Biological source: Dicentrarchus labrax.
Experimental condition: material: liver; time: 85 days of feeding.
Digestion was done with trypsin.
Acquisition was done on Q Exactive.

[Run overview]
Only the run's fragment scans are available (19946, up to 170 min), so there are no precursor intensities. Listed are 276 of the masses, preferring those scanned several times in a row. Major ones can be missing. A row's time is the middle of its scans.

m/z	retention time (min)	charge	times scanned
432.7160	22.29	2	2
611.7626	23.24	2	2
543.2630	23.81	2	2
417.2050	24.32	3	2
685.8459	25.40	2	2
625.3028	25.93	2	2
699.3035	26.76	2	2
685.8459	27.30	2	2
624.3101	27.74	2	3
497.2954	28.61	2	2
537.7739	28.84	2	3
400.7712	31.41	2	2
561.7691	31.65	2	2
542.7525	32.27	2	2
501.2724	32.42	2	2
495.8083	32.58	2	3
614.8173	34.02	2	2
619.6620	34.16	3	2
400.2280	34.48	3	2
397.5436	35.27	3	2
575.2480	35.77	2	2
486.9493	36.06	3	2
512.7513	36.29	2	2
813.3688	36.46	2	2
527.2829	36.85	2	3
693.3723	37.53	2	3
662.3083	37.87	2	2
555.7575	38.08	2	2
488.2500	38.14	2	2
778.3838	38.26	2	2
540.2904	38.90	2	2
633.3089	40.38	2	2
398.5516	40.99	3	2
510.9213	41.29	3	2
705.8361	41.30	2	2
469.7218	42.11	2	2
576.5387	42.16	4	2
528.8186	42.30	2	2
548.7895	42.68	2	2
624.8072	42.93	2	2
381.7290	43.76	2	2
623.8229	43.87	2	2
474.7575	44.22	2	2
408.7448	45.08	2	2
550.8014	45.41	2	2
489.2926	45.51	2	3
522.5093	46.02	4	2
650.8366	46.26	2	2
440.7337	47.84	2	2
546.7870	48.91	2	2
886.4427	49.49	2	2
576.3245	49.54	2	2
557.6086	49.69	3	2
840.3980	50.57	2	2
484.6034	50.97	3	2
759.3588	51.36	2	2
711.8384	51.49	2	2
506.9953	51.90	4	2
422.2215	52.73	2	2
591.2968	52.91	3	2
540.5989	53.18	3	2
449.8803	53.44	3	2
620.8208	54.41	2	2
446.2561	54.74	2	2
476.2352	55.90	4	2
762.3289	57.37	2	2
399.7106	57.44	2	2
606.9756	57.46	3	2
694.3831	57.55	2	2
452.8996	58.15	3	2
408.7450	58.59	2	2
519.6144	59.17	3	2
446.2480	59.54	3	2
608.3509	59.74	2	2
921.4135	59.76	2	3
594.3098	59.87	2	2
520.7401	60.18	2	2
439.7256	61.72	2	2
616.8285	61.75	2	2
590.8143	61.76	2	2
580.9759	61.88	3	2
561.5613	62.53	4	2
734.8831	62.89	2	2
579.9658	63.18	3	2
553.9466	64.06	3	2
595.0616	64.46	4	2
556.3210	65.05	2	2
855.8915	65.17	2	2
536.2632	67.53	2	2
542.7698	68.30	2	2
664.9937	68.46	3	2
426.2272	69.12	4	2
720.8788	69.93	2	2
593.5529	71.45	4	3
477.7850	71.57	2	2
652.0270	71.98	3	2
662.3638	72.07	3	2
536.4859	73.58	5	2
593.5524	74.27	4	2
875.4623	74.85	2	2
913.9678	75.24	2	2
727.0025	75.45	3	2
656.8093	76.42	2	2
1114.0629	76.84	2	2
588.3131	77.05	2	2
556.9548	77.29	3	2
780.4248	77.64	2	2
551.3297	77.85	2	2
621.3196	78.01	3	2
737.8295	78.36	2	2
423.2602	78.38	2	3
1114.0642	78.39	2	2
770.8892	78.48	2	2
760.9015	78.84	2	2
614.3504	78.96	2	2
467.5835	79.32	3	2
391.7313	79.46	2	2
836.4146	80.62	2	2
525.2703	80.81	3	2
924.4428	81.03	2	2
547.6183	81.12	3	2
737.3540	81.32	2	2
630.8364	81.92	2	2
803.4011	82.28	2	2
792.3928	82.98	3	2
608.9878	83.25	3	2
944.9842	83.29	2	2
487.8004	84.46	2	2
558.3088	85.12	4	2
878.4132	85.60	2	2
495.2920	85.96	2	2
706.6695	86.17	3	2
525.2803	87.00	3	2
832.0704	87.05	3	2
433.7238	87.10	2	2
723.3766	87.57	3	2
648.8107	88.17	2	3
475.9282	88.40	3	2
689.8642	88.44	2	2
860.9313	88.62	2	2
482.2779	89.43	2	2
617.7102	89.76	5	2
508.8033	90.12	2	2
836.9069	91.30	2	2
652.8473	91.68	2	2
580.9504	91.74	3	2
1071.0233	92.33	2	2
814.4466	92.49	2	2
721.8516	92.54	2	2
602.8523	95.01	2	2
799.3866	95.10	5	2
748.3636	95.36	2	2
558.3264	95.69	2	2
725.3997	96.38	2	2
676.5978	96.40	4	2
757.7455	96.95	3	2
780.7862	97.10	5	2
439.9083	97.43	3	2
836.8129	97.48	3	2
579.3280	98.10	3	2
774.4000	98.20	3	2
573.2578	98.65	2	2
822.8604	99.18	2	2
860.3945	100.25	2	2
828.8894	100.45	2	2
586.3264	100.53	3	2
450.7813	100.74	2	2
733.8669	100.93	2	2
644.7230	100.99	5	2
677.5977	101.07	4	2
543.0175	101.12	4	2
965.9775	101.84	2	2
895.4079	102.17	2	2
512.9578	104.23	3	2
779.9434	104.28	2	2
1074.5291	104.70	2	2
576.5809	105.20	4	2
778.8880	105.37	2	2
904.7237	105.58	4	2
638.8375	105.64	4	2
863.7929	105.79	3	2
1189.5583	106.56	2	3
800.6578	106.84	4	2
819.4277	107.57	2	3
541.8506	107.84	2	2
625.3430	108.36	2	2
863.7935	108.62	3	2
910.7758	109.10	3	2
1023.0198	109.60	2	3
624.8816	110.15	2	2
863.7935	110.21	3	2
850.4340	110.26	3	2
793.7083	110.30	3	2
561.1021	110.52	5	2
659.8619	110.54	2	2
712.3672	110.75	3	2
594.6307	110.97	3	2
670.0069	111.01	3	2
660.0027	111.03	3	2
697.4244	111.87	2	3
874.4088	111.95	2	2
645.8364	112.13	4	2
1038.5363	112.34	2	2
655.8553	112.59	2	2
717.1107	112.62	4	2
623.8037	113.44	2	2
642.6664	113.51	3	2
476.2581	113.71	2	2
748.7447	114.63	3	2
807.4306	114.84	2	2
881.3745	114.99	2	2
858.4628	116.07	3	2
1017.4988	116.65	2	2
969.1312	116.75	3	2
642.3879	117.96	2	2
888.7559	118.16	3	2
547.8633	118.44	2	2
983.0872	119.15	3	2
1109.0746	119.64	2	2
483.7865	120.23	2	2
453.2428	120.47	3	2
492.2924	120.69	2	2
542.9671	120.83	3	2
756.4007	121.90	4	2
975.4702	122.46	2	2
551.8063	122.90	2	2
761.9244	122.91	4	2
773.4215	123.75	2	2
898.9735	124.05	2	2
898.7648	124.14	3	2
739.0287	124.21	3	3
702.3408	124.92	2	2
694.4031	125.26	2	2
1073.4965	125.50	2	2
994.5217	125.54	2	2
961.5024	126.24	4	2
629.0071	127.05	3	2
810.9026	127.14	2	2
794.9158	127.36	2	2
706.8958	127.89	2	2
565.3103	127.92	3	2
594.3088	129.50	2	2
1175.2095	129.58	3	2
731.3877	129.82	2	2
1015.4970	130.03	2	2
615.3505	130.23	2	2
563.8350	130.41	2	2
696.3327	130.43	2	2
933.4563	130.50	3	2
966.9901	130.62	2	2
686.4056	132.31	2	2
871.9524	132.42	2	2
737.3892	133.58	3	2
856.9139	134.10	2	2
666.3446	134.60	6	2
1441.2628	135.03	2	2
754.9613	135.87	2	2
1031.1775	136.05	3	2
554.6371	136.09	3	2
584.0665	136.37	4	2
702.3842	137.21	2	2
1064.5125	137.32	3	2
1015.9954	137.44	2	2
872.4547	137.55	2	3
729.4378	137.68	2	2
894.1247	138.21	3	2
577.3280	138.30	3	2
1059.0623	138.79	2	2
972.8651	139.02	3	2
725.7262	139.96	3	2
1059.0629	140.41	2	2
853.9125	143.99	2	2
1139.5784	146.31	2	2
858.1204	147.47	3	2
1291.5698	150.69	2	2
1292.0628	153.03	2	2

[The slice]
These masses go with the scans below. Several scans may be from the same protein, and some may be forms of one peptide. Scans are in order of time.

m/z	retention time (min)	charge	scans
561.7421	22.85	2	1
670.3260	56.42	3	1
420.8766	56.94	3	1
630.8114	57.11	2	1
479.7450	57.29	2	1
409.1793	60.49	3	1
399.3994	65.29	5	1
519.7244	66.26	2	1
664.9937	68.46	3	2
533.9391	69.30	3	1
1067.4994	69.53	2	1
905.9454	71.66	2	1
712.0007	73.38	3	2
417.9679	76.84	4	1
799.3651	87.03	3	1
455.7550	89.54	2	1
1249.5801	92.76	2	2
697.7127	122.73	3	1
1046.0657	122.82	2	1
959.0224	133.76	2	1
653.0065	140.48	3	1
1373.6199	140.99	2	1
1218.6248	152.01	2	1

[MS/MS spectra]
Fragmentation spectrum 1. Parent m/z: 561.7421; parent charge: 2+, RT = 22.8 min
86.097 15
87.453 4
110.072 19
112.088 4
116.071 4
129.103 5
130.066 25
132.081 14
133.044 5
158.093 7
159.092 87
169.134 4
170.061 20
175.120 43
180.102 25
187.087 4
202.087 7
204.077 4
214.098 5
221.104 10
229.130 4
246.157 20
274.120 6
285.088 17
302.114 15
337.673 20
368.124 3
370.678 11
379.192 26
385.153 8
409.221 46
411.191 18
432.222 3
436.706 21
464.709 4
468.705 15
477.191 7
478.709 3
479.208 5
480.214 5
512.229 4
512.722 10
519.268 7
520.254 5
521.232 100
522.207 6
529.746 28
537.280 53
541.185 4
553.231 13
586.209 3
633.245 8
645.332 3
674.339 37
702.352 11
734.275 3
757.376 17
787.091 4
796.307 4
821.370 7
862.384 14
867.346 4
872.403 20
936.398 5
Best hit: WDM[Oxidation]HQYAR
Estimated confidence: 99%
From: Hcy-binding domain-containing protein (A0A8C4IDY6)
Annotated peaks: 110.072 imm. H | 112.088 imm. R-NH3 | 158.093 y1-NH3 | 159.092 imm. W | 175.120 y1 | 229.130 y2-NH3 | 246.157 y2 | 274.120 a2 | 302.114 b2 | 337.673 y5^2 | 379.192 y6-CH4SO^2 | 385.153 b3-CH4SO | 409.221 y3 | 411.191 y6^2 | 436.706 y7-CH4SO^2 | 468.705 y7^2 | 519.268 y4-H2O | 520.254 y4-NH3 | 529.746 p-CH4SO^2 | 537.280 y4 | 553.231 p-NH3^2 | 586.209 b4 | 674.339 y5 | 757.376 y6-CH4SO | 821.370 y6 | 872.403 y7-CH4SO | 936.398 y7

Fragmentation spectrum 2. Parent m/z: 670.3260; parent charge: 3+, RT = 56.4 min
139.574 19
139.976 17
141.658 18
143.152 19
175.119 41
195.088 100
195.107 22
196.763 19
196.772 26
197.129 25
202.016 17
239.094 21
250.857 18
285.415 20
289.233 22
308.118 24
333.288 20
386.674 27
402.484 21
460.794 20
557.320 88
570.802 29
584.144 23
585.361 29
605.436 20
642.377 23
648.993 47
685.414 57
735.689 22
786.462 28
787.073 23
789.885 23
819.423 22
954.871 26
Best hit: HGMWGAGLEM[Oxidation]HTKPWVR
Estimated confidence: 80%
Close rivals: HGM[Oxidation]WGAGLEMHTKPWVR, 5%
From: Hcy-binding domain-containing protein (A0A8C4IDY6)
Annotated peaks under the best match: 175.119 y1 | 195.088 b2 | 308.118 b3-H2O | 557.320 y4 | 648.993 p-CH4SO^3 | 685.414 y5 | 786.462 y6

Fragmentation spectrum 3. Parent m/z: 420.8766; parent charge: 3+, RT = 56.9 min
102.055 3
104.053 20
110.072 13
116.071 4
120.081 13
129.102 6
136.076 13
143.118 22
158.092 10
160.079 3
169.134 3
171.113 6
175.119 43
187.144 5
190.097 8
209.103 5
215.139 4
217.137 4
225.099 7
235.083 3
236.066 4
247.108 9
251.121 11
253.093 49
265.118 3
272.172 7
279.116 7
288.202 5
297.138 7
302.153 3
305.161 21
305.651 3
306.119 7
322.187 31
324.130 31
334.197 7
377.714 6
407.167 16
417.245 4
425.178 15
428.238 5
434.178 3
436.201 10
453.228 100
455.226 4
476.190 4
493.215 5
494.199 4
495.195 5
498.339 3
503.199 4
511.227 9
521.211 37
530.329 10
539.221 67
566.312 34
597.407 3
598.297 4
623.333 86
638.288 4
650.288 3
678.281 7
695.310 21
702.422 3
Best hit: DHATNVGIMFR
Estimated confidence: 99%
From: Fumarylacetoacetase (fah, A0A8C4E9U9)
Annotated peaks: 104.053 imm. M | 110.072 imm. H | 120.081 imm. F | 143.118 internal GI-CO | 158.092 y1-NH3 | 171.113 internal GI | 175.119 y1 | 209.103 internal HA | 225.099 a2 | 235.083 b2-H2O | 251.121 internal MF-CO | 253.093 b2 | 279.116 internal MF | 302.153 internal GIM | 305.161 y2-NH3 | 306.119 b3-H2O | 322.187 y2 | 324.130 b3 | 407.167 b4-H2O | 425.178 b4 | 436.201 y3-NH3 | 453.228 y3 | 511.227 a5 | 521.211 b5-H2O | 539.221 b5 | 566.312 y4 | 623.333 y5 | 638.288 b6 | 678.281 b7-NH3 | 695.310 b7

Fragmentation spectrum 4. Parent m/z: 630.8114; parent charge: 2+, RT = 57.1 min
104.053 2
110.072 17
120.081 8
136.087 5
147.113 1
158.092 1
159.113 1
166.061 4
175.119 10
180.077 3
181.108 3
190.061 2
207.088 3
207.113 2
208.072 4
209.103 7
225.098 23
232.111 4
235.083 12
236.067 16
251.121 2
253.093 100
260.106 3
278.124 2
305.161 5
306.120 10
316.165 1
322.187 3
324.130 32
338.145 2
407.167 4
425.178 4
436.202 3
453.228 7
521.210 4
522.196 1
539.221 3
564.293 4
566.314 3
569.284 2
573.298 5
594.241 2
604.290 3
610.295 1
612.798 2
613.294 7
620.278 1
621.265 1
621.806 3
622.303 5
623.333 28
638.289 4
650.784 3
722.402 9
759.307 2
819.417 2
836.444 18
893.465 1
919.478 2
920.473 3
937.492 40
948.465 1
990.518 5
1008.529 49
Same neutral mass as scan 3, in a different charge state and at about the same time. Recurring here: that scan's b4, b5, b6, y1, y2, y3, y4 and y5.
Best hit: DHATNVGIMFR
Estimated confidence: 99%
From: Fumarylacetoacetase (fah, A0A8C4E9U9)
Annotated peaks: 104.053 imm. M | 110.072 imm. H | 120.081 imm. F | 158.092 y1-NH3 | 175.119 y1 | 181.108 internal HA-CO | 209.103 internal HA | 225.098 a2 | 235.083 b2-H2O | 253.093 b2 | 305.161 y2-NH3 | 306.120 b3-H2O | 322.187 y2 | 324.130 b3 | 407.167 b4-H2O | 425.178 b4 | 436.202 y3-NH3 | 453.228 y3 | 521.210 b5-H2O | 522.196 b5-NH3 | 539.221 b5 | 564.293 y10-H2O^2 | 566.314 y4 | 573.298 y10^2 | 610.295 a6 | 620.278 b6-H2O | 621.265 b6-NH3 | 621.806 p-H2O^2 | 622.303 p-NH3^2 | 623.333 y5 | 638.289 b6 | 722.402 y6 | 819.417 y7-NH3 | 836.444 y7 | 919.478 y8-H2O | 920.473 y8-NH3 | 937.492 y8 | 990.518 y9-H2O | 1008.529 y9

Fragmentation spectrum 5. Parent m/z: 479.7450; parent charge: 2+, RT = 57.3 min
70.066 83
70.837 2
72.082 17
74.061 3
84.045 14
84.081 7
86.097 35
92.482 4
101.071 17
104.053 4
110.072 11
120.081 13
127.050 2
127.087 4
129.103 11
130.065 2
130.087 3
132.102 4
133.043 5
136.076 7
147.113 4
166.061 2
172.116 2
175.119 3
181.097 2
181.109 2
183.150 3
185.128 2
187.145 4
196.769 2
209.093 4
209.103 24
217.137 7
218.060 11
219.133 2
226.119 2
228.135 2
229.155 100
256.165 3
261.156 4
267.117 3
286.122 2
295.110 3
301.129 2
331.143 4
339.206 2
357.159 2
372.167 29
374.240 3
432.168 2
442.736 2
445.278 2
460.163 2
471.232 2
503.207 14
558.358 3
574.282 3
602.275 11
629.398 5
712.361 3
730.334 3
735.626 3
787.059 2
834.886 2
Best hit: AHYMVQPL
Estimated confidence: 98%
From: Hcy-binding domain-containing protein (A0A8C4IDY6)
Annotated peaks: 70.066 imm. P | 72.082 imm. V | 84.045 imm. Q-NH3 | 86.097 imm. L/I | 101.071 imm. Q | 104.053 imm. M | 110.072 imm. H | 132.102 y1 | 136.076 imm. Y | 181.109 a2 | 209.103 b2 | 226.119 internal QP | 228.135 internal VQ | 229.155 y2 | 267.117 internal YM-CO | 295.110 internal YM | 301.129 internal HY | 339.206 y3-H2O | 357.159 b6-NH3^2 | 372.167 b3 | 432.168 internal HYM | 471.232 p-NH3^2 | 503.207 b4 | 574.282 a5 | 602.275 b5 | 730.334 b6

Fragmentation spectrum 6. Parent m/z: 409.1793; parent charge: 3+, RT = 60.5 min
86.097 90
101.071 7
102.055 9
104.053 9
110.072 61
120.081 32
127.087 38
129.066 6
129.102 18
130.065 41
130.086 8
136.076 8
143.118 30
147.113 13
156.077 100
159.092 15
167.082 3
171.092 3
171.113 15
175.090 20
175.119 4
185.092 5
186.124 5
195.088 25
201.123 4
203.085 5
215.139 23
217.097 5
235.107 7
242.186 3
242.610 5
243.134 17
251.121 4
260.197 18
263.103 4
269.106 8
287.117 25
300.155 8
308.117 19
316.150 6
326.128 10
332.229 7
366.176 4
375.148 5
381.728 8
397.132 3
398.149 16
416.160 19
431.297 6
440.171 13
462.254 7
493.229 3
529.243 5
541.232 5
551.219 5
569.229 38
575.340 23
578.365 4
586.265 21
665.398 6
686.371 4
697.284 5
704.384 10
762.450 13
Best hit: HGMWGAGLEMH
Estimated confidence: 99%
From: Hcy-binding domain-containing protein (A0A8C4IDY6)
Annotated peaks: 86.097 imm. L/I | 101.071 internal GA-CO | 102.055 imm. E | 104.053 imm. M | 110.072 imm. H | 129.066 internal GA | 143.118 internal GL-CO | 156.077 y1 | 159.092 imm. W | 171.113 internal GL | 195.088 b2 | 215.139 internal LE-CO | 243.134 internal LE | 269.106 y2-H2O | 287.117 y2 | 300.155 internal GLE | 308.117 b3-H2O | 326.128 b3 | 375.148 internal GMW | 398.149 y3-H2O | 416.160 y3 | 529.243 y4 | 541.232 a5 | 551.219 b5-H2O | 569.229 b5 | 586.265 y5 | 697.284 b7

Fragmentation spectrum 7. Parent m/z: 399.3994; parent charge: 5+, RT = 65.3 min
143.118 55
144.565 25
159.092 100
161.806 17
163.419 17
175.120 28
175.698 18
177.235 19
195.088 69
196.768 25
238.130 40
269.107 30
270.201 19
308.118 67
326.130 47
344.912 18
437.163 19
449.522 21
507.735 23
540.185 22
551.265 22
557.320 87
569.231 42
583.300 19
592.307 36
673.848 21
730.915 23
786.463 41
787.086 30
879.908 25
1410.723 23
Compared with scan 6, this peptide measures about 767.44 Da heavier. Recurring here: that scan's b2, b3 and b5.
Best hit: HGMWGAGLEMHTKPWVR
Estimated confidence: 90%
From: Hcy-binding domain-containing protein (A0A8C4IDY6)
Annotated peaks: 159.092 imm. W | 175.120 y1 | 195.088 b2 | 269.107 internal MH | 308.118 b3-H2O | 326.130 b3 | 557.320 y4 | 569.231 b5 | 583.300 y9-H2O^2 | 592.307 y9^2 | 786.463 y6

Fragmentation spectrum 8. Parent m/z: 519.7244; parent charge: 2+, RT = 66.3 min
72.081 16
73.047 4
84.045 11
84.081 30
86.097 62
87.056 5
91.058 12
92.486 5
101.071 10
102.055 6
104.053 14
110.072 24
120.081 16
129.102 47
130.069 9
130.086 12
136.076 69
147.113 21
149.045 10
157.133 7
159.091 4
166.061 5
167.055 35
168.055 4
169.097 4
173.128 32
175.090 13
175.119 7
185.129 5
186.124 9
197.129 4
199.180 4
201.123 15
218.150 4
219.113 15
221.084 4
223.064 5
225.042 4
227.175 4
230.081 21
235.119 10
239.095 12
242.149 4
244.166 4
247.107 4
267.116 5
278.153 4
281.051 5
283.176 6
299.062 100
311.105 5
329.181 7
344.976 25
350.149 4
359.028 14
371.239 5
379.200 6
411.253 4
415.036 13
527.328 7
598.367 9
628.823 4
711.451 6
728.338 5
Best hit: YM[Oxidation]YWTMK
Estimated confidence: 98%
From: Fumarylacetoacetase (fah, A0A8C4E9U9)
Annotated peaks: 84.081 imm. K-NH3 | 104.053 imm. M | 129.102 y1-H2O | 130.086 y1-NH3 | 136.076 imm. Y | 147.113 y1 | 159.091 imm. W | 247.107 b2-CH4SO | 278.153 y2 | 311.105 b2 | 379.200 y3 | 728.338 y5

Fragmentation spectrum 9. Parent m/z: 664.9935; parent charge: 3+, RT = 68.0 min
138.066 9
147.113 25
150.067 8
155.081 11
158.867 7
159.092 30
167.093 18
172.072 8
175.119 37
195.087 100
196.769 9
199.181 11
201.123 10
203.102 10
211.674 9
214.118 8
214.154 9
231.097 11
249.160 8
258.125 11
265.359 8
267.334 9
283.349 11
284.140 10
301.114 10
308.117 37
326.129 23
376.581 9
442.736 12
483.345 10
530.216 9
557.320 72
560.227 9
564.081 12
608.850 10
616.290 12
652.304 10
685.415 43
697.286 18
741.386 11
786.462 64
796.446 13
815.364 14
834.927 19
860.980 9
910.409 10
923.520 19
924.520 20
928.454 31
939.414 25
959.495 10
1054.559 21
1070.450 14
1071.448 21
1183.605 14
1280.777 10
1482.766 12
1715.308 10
Same neutral mass as scan 7, in a different charge state, but 3 min later. Shared peaks include scan 7's b2, b3, y1, y4 and y6.
Best hit: HGMWGAGLEMHTKPWVR
Estimated confidence: 99%
From: Hcy-binding domain-containing protein (A0A8C4IDY6)
Annotated peaks: 159.092 imm. W | 167.093 a2 | 175.119 y1 | 195.087 b2 | 284.140 internal PW | 308.117 b3-H2O | 326.129 b3 | 557.320 y4 | 685.415 y5 | 697.286 b7 | 741.386 y13^2 | 786.462 y6 | 923.520 y7 | 924.520 y7 13C | 928.454 y16^2 | 939.414 b9 | 1054.559 y8 | 1070.450 b10 | 1183.605 y9

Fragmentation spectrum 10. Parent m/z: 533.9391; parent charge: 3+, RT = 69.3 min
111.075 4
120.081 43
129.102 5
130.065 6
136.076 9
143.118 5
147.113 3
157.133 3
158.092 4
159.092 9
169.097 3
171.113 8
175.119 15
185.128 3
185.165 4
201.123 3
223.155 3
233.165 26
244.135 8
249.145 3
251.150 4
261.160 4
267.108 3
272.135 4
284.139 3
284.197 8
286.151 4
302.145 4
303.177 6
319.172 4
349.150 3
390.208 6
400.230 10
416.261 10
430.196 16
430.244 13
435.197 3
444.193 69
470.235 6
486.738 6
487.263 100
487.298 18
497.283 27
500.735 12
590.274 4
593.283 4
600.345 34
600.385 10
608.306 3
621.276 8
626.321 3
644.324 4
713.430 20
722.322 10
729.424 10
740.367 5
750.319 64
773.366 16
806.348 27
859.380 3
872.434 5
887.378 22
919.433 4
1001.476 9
Best hit: RDYWEHLLPASGR
Estimated confidence: 99%
From: Hcy-binding domain-containing protein (A0A8C4IDY6)
Annotated peaks: 136.076 imm. Y | 158.092 y1-NH3 | 159.092 imm. W | 169.097 internal PA | 175.119 y1 | 223.155 internal HL-CO | 244.135 y5^2 | 251.150 internal HL | 267.108 internal EH | 272.135 b2 | 302.145 y3-NH3 | 319.172 y3 | 390.208 y4 | 435.197 b3 | 444.193 b6^2 | 470.235 y5-NH3 | 487.263 y5 | 500.735 b7^2 | 593.283 a4 | 600.345 y6 | 621.276 b4 | 713.430 y7 | 722.322 a5 | 750.319 b5 | 859.380 a6 | 887.378 b6

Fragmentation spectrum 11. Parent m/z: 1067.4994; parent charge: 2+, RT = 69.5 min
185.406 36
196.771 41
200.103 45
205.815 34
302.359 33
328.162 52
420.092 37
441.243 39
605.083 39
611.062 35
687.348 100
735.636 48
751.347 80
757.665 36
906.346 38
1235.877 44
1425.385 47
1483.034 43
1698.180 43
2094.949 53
Best hit: AGAQIIGVNC[Carbamidomethyl]HFDPM[Oxidation]TC[Carbamidomethyl]VK
Estimated confidence: 60%
From: Hcy-binding domain-containing protein (A0A8C4IDY6), if the peptide is right
Annotated peaks: 200.103 b3 | 328.162 b4 | 441.243 b5 | 687.348 y6-CH4SO | 751.347 y6

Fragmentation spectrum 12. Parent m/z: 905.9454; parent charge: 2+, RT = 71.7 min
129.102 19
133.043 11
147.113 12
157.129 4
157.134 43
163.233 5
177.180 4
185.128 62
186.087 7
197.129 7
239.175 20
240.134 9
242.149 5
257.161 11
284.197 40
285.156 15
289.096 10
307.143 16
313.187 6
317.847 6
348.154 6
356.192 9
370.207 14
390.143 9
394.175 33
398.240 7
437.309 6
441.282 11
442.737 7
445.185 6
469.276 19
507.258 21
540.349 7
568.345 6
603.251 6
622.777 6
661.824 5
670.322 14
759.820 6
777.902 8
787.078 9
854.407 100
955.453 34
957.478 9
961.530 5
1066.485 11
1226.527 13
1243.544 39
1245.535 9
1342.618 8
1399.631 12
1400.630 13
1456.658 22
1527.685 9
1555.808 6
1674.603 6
Best hit: ALVAGGVC[Carbamidomethyl]QTPSYLSC[Carbamidomethyl]K
Estimated confidence: 99%
From: Hcy-binding domain-containing protein (A0A8C4IDY6)
Annotated peaks: 129.102 y1-H2O | 133.043 imm. C(cam) | 147.113 y1 | 157.134 a2 | 185.128 b2 | 186.087 internal AGG | 284.197 b3 | 285.156 internal VAGG | 289.096 internal C[Carbamidomethyl]Q | 307.143 y2 | 348.154 internal PSY | 390.143 internal C[Carbamidomethyl]QT | 394.175 y3 | 441.282 a6 | 445.185 internal GVC[Carbamidomethyl]Q | 469.276 b6 | 507.258 y4 | 540.349 a7 | 568.345 b7 | 670.322 y5 | 854.407 y7 | 955.453 y8 | 957.478 b10 | 1066.485 y9-NH3 | 1226.527 y10-NH3 | 1243.544 y10 | 1342.618 y11 | 1399.631 y12 | 1400.630 y12 13C | 1456.658 y13 | 1527.685 y14

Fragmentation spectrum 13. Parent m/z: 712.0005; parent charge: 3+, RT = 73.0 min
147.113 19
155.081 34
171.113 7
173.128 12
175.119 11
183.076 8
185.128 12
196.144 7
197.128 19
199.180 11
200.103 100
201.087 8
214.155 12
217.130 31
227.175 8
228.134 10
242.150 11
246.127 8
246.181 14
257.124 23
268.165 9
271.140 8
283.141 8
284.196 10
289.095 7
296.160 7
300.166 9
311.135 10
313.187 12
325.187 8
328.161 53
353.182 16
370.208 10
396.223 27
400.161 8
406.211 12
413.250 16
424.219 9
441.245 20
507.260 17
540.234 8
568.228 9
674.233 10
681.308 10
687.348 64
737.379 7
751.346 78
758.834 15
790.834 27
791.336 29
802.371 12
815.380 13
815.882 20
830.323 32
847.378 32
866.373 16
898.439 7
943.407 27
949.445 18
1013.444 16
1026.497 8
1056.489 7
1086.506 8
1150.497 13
Best hit: AGAQIIGVNC[Carbamidomethyl]HFDPM[Oxidation]TC[Carbamidomethyl]VK
Estimated confidence: 99%
From: Hcy-binding domain-containing protein (A0A8C4IDY6)
Annotated peaks: 147.113 y1 | 200.103 b3 | 246.181 y2 | 257.124 internal GAQ | 271.140 internal GVN | 284.196 internal IIG | 300.166 a4 | 311.135 b4-NH3 | 313.187 internal AQI | 328.161 b4 | 370.208 internal GAQI | 400.161 internal HFD | 406.211 y3 | 413.250 a5 | 424.219 b5-NH3 | 441.245 b5 | 507.260 y4 | 687.348 y6-CH4SO | 751.346 y6 | 758.834 y13-CH4SO^2 | 790.834 y13^2 | 791.336 y13^2 13C | 802.371 y7-CH4SO | 815.380 y14-CH4SO^2 | 815.882 y14-CH4SO^2 13C | 847.378 y14^2 | 866.373 y7 | 949.445 y8-CH4SO | 1013.444 y8 | 1086.506 y9-CH4SO | 1150.497 y9

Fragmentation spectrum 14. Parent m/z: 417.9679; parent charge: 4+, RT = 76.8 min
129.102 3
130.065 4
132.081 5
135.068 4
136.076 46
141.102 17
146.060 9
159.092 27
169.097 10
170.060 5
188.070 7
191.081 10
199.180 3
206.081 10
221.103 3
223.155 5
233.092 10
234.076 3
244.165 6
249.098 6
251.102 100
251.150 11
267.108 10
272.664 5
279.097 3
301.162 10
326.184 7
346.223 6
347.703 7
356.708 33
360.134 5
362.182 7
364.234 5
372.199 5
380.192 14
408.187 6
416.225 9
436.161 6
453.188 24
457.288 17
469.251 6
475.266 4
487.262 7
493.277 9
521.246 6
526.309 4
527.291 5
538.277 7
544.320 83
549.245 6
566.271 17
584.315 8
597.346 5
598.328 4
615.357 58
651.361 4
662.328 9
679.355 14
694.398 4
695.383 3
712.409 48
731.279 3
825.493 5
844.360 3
Best hit: DYWEHLLPASGRPK
Estimated confidence: 99%
From: Hcy-binding domain-containing protein (A0A8C4IDY6)
Annotated peaks: 129.102 y1-H2O | 136.076 imm. Y | 141.102 internal PA-CO | 159.092 imm. W | 169.097 internal PA | 223.155 internal HL-CO | 244.165 y2 | 249.098 internal EH-H2O | 251.102 a2 | 251.150 internal HL | 267.108 internal EH | 272.664 y5^2 | 279.097 b2 | 301.162 internal SGR | 347.703 y7-H2O^2 | 356.708 y7^2 | 362.182 internal EHL-H2O | 364.234 internal HLL | 372.199 internal ASGR | 380.192 internal EHL | 453.188 internal WEH | 457.288 y4 | 469.251 internal PASGR | 493.277 internal EHLL | 526.309 y5-H2O | 527.291 y5-NH3 | 544.320 y5 | 566.271 internal WEHL | 597.346 y6-H2O | 598.328 y6-NH3 | 615.357 y6 | 694.398 y7-H2O | 695.383 y7-NH3 | 712.409 y7 | 731.279 b5 | 825.493 y8 | 844.360 b6

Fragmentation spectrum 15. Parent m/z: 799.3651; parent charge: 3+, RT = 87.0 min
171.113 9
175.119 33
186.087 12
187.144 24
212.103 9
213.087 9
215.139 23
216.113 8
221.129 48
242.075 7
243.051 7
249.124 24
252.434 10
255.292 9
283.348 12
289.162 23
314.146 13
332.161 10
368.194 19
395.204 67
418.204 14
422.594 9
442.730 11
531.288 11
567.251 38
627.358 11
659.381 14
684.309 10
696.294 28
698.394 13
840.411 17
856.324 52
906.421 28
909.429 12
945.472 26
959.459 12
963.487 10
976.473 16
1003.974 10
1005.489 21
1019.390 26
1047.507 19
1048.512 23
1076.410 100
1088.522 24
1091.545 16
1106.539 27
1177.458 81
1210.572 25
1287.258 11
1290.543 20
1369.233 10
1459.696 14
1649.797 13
Best hit: TFLKDGDEVTITGYC[Carbamidomethyl]EGDGYR
Estimated confidence: 99%
From: Fumarylacetoacetase (fah, A0A8C4E9U9)
Annotated peaks: 175.119 y1 | 187.144 internal TI-CO | 215.139 internal TI | 221.129 a2 | 249.124 b2 | 395.204 y3 | 567.251 y5 | 696.294 y6 | 856.324 y7 | 906.421 b8 | 1005.489 b9 | 1019.390 y8 | 1076.410 y9 | 1088.522 b10-H2O | 1106.539 b10 | 1177.458 y10 | 1290.543 y11

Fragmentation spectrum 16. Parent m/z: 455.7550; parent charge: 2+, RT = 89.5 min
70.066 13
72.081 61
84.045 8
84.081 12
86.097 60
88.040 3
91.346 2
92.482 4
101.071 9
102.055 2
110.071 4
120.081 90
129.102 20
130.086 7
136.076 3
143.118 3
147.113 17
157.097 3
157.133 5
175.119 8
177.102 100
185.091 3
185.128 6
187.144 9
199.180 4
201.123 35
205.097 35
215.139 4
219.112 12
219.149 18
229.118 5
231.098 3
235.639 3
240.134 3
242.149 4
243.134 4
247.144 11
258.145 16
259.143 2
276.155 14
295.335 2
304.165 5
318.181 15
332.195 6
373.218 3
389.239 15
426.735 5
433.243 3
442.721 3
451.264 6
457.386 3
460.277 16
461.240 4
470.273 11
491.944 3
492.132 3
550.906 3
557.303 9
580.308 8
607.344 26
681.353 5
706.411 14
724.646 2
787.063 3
Best hit: GFVFALEK
Estimated confidence: 99%
From: Hcy-binding domain-containing protein (A0A8C4IDY6)
Annotated peaks: 72.081 imm. V | 84.045 imm. E-H2O | 84.081 imm. K-NH3 | 86.097 imm. L/I | 102.055 imm. E | 120.081 imm. F | 129.102 y1-H2O | 130.086 y1-NH3 | 147.113 y1 | 157.133 internal AL-CO | 177.102 a2 | 185.128 internal AL | 205.097 b2 | 215.139 internal LE-CO | 219.112 internal FA | 219.149 internal FV-CO | 243.134 internal LE | 247.144 internal FV | 258.145 y2-H2O | 276.155 y2 | 304.165 b3 | 318.181 internal VFA | 332.195 internal FAL | 389.239 y3 | 460.277 y4 | 461.240 internal FALE | 607.344 y5 | 706.411 y6

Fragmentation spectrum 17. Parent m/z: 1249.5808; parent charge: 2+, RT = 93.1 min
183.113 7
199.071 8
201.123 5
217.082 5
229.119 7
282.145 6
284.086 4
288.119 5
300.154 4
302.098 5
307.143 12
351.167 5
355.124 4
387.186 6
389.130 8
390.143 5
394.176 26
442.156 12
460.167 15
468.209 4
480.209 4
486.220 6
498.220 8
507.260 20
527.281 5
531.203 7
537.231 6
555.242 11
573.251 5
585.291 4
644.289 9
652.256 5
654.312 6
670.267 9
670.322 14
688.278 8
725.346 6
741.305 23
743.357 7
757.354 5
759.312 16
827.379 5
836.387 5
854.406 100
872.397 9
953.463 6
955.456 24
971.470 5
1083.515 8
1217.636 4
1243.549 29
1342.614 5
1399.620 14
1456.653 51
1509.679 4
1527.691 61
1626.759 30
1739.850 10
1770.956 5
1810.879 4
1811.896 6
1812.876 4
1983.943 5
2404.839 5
Against scan 12, this peptide measures about 687.27 Da heavier. Recurring here: that scan's y4, y5, y7, y8, y10, y11, y13 and y14. Shifted by that mass: that scan's b2 to 872.397 (b9 here), b3 to 971.470 (b10 here).
Best hit: EVASEGDALVAGGVC[Carbamidomethyl]QTPSYLSC[Carbamidomethyl]K
Estimated confidence: 99%
From: Hcy-binding domain-containing protein (A0A8C4IDY6)
Annotated peaks: 199.071 internal SE-H2O | 201.123 a2 | 217.082 internal SE | 229.119 b2 | 282.145 b3-H2O | 284.086 internal EGD-H2O | 288.119 internal ASE | 300.154 b3 | 302.098 internal EGD | 307.143 y2 | 387.186 b4 | 389.130 internal SEGD | 390.143 internal C[Carbamidomethyl]QT | 394.176 y3 | 498.220 b5-H2O | 507.260 y4 | 555.242 b6-H2O | 573.251 b6 | 670.267 b7-H2O | 670.322 y5 | 688.278 b7 | 741.305 b8-H2O | 757.354 y6 | 759.312 b8 | 854.406 y7 | 872.397 b9 | 953.463 b10-H2O | 955.456 y8 | 971.470 b10 | 1083.515 y9 | 1243.549 y10 | 1342.614 y11 | 1456.653 y13 | 1509.679 y14-H2O | 1527.691 y14 | 1626.759 y15 | 1739.850 y16 | 1810.879 y17 | 1811.896 y17 13C

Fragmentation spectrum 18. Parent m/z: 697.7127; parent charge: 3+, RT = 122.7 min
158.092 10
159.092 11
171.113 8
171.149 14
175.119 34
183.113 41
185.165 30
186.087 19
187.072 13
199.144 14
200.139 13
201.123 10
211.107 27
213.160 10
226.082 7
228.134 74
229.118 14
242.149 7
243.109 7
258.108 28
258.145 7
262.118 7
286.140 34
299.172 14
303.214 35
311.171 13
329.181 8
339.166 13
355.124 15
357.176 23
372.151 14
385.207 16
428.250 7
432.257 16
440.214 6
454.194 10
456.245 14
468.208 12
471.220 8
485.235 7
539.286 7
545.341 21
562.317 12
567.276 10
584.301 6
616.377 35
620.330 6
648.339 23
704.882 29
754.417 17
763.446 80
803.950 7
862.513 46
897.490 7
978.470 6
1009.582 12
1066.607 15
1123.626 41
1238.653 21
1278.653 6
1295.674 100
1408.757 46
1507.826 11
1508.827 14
Best hit: LNAGEVVIGDGGFVFALEKR
Estimated confidence: 99%
From: Hcy-binding domain-containing protein (A0A8C4IDY6)
Annotated peaks: 158.092 y1-NH3 | 171.113 internal IG | 171.149 internal VV-CO | 175.119 y1 | 185.165 internal VI-CO | 186.087 internal NA | 187.072 internal GE | 199.144 internal VV | 200.139 a2 | 201.123 internal EV-CO | 211.107 b2-NH3 | 213.160 internal VI | 228.134 b2 | 229.118 internal EV | 243.109 internal NAG | 258.108 internal AGE | 258.145 internal EK | 262.118 internal GGF | 286.140 internal GEV | 299.172 b3 | 303.214 y2 | 339.166 b4-NH3 | 357.176 internal AGEV | 372.151 internal NAGE | 385.207 internal GEVV | 432.257 y3 | 468.208 b5-NH3 | 485.235 b5 | 545.341 y4 | 562.317 y10^2 | 567.276 b6-NH3 | 584.301 b6 | 616.377 y5 | 648.339 y12^2 | 704.882 y13^2 | 754.417 y14^2 | 763.446 y6 | 803.950 y15^2 | 862.513 y7 | 1009.582 y8 | 1066.607 y9 | 1123.626 y10 | 1238.653 y11 | 1278.653 y12-NH3 | 1295.674 y12 | 1408.757 y13 | 1507.826 y14 | 1508.827 y14 13C

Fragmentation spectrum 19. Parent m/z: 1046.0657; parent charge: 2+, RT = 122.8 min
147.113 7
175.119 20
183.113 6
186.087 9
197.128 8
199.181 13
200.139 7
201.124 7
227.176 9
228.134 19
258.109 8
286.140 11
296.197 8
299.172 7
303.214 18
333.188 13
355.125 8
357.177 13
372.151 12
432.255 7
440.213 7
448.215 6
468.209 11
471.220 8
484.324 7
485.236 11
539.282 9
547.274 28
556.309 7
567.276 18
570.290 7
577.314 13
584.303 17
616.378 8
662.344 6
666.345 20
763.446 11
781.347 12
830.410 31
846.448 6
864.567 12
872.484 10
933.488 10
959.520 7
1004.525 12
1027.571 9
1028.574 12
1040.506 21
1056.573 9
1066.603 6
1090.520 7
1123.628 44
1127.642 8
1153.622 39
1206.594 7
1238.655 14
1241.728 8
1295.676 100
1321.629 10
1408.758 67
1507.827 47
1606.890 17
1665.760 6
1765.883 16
The same neutral mass as scan 18, in a different charge state and at about the same time. Recurring here: scan 18's y5, y6, y9, y10, y11, y12, y13 and y14.
Best hit: LNAGEVVIGDGGFVFALEKR
Estimated confidence: 99%
From: Hcy-binding domain-containing protein (A0A8C4IDY6)
Annotated peaks: 175.119 y1 | 186.087 internal NA | 200.139 a2 | 228.134 b2 | 258.109 internal AGE | 286.140 internal GEV | 299.172 b3 | 303.214 y2 | 357.177 internal AGEV | 372.151 internal NAGE | 432.255 y3 | 468.209 b5-NH3 | 485.236 b5 | 556.309 a6 | 567.276 b6-NH3 | 584.303 b6 | 616.378 y5 | 666.345 b7-NH3 | 763.446 y6 | 1066.603 y9 | 1123.628 y10 | 1238.655 y11 | 1295.676 y12 | 1408.758 y13 | 1507.827 y14 | 1606.890 y15

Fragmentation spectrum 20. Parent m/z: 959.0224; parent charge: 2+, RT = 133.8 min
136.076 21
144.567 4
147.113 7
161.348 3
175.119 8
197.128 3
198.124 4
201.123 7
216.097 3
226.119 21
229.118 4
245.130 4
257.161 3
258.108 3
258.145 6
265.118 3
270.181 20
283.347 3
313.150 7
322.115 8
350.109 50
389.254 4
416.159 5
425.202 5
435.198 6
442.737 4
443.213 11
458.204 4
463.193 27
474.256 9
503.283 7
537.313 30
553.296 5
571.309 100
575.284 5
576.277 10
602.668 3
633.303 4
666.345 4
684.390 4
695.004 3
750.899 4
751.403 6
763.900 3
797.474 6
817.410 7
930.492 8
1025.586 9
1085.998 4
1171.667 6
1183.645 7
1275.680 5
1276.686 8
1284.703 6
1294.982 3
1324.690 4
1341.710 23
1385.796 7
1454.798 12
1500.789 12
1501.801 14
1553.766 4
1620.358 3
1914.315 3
Best hit: VGIFPQSYVELLPPTEK
Estimated confidence: 99%
From: Sorbin and SH3 domain-containing protein 1 (A0A8P4JUU5)
Annotated peaks: 136.076 imm. Y | 147.113 y1 | 258.145 y2-H2O | 270.181 b3 | 313.150 internal PQS | 425.202 internal PPTE | 474.256 y4 | 553.296 y5-H2O | 571.309 y5 | 575.284 internal PQSYV | 684.390 y6 | 750.899 y13^2 | 751.403 y13^2 13C | 797.474 y7 | 1025.586 y9 | 1275.680 y11 | 1276.686 y11 13C | 1500.789 y13 | 1501.801 y13 13C

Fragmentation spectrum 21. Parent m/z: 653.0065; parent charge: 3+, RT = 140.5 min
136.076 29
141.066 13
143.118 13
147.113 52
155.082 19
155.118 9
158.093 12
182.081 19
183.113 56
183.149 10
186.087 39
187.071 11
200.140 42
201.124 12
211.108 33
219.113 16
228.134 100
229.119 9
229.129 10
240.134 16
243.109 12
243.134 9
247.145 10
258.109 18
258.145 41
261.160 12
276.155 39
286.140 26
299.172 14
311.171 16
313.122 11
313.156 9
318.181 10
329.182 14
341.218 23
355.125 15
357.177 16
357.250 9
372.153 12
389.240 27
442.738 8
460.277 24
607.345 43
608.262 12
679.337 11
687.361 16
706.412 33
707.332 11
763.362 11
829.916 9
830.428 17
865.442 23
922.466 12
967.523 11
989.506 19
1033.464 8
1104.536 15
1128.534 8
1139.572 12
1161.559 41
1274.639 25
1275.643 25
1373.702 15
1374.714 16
Against scan 18, this peptide measures about 134.12 Da lighter. Recurring here: that scan's b2 and b3. Shifted by that mass, divided by the ion's charge: that scan's y12 to 1161.559 (y11 here), y13 to 1274.639 (y12 here), y14 to 1373.702 (y13 here), y14^2 to 687.361 (y13^2 here).
Best hit: LNAGEVVIGDGGFVFALEK plus a sodium ion in place of a proton (+21.982 Da), site not determined
Estimated confidence: 90%
From: Hcy-binding domain-containing protein (A0A8C4IDY6)
Annotated peaks: 147.113 y1 | 158.093 internal NA-CO | 186.087 internal NA | 187.071 internal GE | 200.140 a2 | 201.124 internal EV-CO | 211.108 b2-NH3 | 219.113 internal FA | 228.134 b2 | 229.119 internal EV | 243.109 internal NAG | 243.134 internal LE | 247.145 internal FV | 258.109 internal AGE | 258.145 y2-H2O | 276.155 y2 | 286.140 internal GEV | 299.172 b3 | 318.181 internal VFA | 357.177 internal AGEV | 372.153 internal NAGE | 389.240 y3 | 460.277 y4 | 607.345 y5 | 687.361 y13^2 | 706.412 y6 | 865.442 y17^2 | 922.466 y18^2 | 967.523 y9 | 1104.536 b12 | 1161.559 y11 | 1274.639 y12 | 1275.643 y12 13C | 1373.702 y13 | 1374.714 y13 13C

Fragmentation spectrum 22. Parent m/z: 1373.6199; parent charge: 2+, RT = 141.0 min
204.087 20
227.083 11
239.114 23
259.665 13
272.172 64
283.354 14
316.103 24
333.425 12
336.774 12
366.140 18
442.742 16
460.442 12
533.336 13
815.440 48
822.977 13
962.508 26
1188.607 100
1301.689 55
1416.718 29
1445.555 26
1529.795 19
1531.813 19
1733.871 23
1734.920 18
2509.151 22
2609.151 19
Best hit: HTPDC[Carbamidomethyl]NC[Carbamidomethyl]QGFIDLPEFPFGLEPR
Estimated confidence: 90%
From: Hcy-binding domain-containing protein (A0A8C4IDY6)
Annotated peaks: 239.114 b2 | 272.172 y2 | 815.440 y7 | 962.508 y8 | 1188.607 y10 | 1301.689 y11 | 1416.718 y12 | 1445.555 b12 | 1529.795 y13 | 1733.871 y15 | 2609.151 y22

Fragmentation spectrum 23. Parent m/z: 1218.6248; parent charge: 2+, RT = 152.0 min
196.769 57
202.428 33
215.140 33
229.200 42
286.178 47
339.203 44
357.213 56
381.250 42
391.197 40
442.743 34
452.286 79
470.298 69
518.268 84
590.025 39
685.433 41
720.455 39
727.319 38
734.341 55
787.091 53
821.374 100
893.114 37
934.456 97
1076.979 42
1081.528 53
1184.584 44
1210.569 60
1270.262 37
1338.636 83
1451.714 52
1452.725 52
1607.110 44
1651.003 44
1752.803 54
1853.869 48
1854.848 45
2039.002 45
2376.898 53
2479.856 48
Best hit: ALTLALTDWLQEFLSTDQSGAR
Estimated confidence: 98%
From: protein O-GlcNAcase (ogal, A0A8C4NZR4)
Annotated peaks: 215.140 internal LT | 286.178 b3 | 381.250 b4-H2O | 452.286 b5-H2O | 470.298 b5 | 518.268 y5 | 734.341 y7 | 821.374 y8 | 934.456 y9 | 1081.528 y10 | 1210.569 y11 | 1338.636 y12 | 1451.714 y13 | 1452.725 y13 13C | 1752.803 y15 | 1853.869 y16

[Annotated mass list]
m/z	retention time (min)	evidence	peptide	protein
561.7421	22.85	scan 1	WDM[Oxidation]HQYAR	Hcy-binding domain-containing protein (A0A8C4IDY6)
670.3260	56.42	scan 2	HGMWGAGLEM[Oxidation]HTKPWVR (site uncertain)	Hcy-binding domain-containing protein (A0A8C4IDY6)
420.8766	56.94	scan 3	DHATNVGIMFR	fah
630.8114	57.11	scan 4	DHATNVGIMFR	fah
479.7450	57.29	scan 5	AHYMVQPL	Hcy-binding domain-containing protein (A0A8C4IDY6)
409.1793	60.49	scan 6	HGMWGAGLEMH	Hcy-binding domain-containing protein (A0A8C4IDY6)
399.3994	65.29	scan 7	HGMWGAGLEMHTKPWVR	Hcy-binding domain-containing protein (A0A8C4IDY6)
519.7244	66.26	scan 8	YM[Oxidation]YWTMK	fah
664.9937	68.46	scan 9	HGMWGAGLEMHTKPWVR	Hcy-binding domain-containing protein (A0A8C4IDY6)
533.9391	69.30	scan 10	RDYWEHLLPASGR	Hcy-binding domain-containing protein (A0A8C4IDY6)
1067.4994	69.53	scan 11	AGAQIIGVNC[Carbamidomethyl]HFDPM[Oxidation]TC[Carbamidomethyl]VK (uncertain)	Hcy-binding domain-containing protein (A0A8C4IDY6), if the peptide is right
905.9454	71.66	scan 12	ALVAGGVC[Carbamidomethyl]QTPSYLSC[Carbamidomethyl]K	Hcy-binding domain-containing protein (A0A8C4IDY6)
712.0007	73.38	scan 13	AGAQIIGVNC[Carbamidomethyl]HFDPM[Oxidation]TC[Carbamidomethyl]VK	Hcy-binding domain-containing protein (A0A8C4IDY6)
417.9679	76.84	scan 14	DYWEHLLPASGRPK	Hcy-binding domain-containing protein (A0A8C4IDY6)
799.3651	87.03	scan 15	TFLKDGDEVTITGYC[Carbamidomethyl]EGDGYR	fah
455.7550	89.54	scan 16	GFVFALEK	Hcy-binding domain-containing protein (A0A8C4IDY6)
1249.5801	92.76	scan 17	EVASEGDALVAGGVC[Carbamidomethyl]QTPSYLSC[Carbamidomethyl]K	Hcy-binding domain-containing protein (A0A8C4IDY6)
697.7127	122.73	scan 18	LNAGEVVIGDGGFVFALEKR	Hcy-binding domain-containing protein (A0A8C4IDY6)
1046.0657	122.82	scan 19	LNAGEVVIGDGGFVFALEKR	Hcy-binding domain-containing protein (A0A8C4IDY6)
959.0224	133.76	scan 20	VGIFPQSYVELLPPTEK	Sorbin and SH3 domain-containing protein 1 (A0A8P4JUU5)
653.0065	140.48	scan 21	LNAGEVVIGDGGFVFALEK, carrying a sodium ion in place of a proton (+21.982 Da) at an undetermined site	Hcy-binding domain-containing protein (A0A8C4IDY6)
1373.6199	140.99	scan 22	HTPDC[Carbamidomethyl]NC[Carbamidomethyl]QGFIDLPEFPFGLEPR	Hcy-binding domain-containing protein (A0A8C4IDY6)
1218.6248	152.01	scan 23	ALTLALTDWLQEFLSTDQSGAR	ogal

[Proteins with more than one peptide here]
- Scans 1, 2, 5, 6, 7, 9, 10, 12, 13, 14, 16, 17, 18, 19, 21 and 22: 13 peptides of Hcy-binding domain-containing protein (A0A8C4IDY6). These scans cover residues 12-31, 102-125, 201-219, 235-242, 245-267, 272-279, 321-337 and 342-356 of its 401 residues. Scan 11 may belong here too.
- Scans 3, 4, 8 and 15: 3 peptides of Fumarylacetoacetase (fah, A0A8C4E9U9). These scans cover residues 152-162, 341-347 and 402-422 of its 438 residues.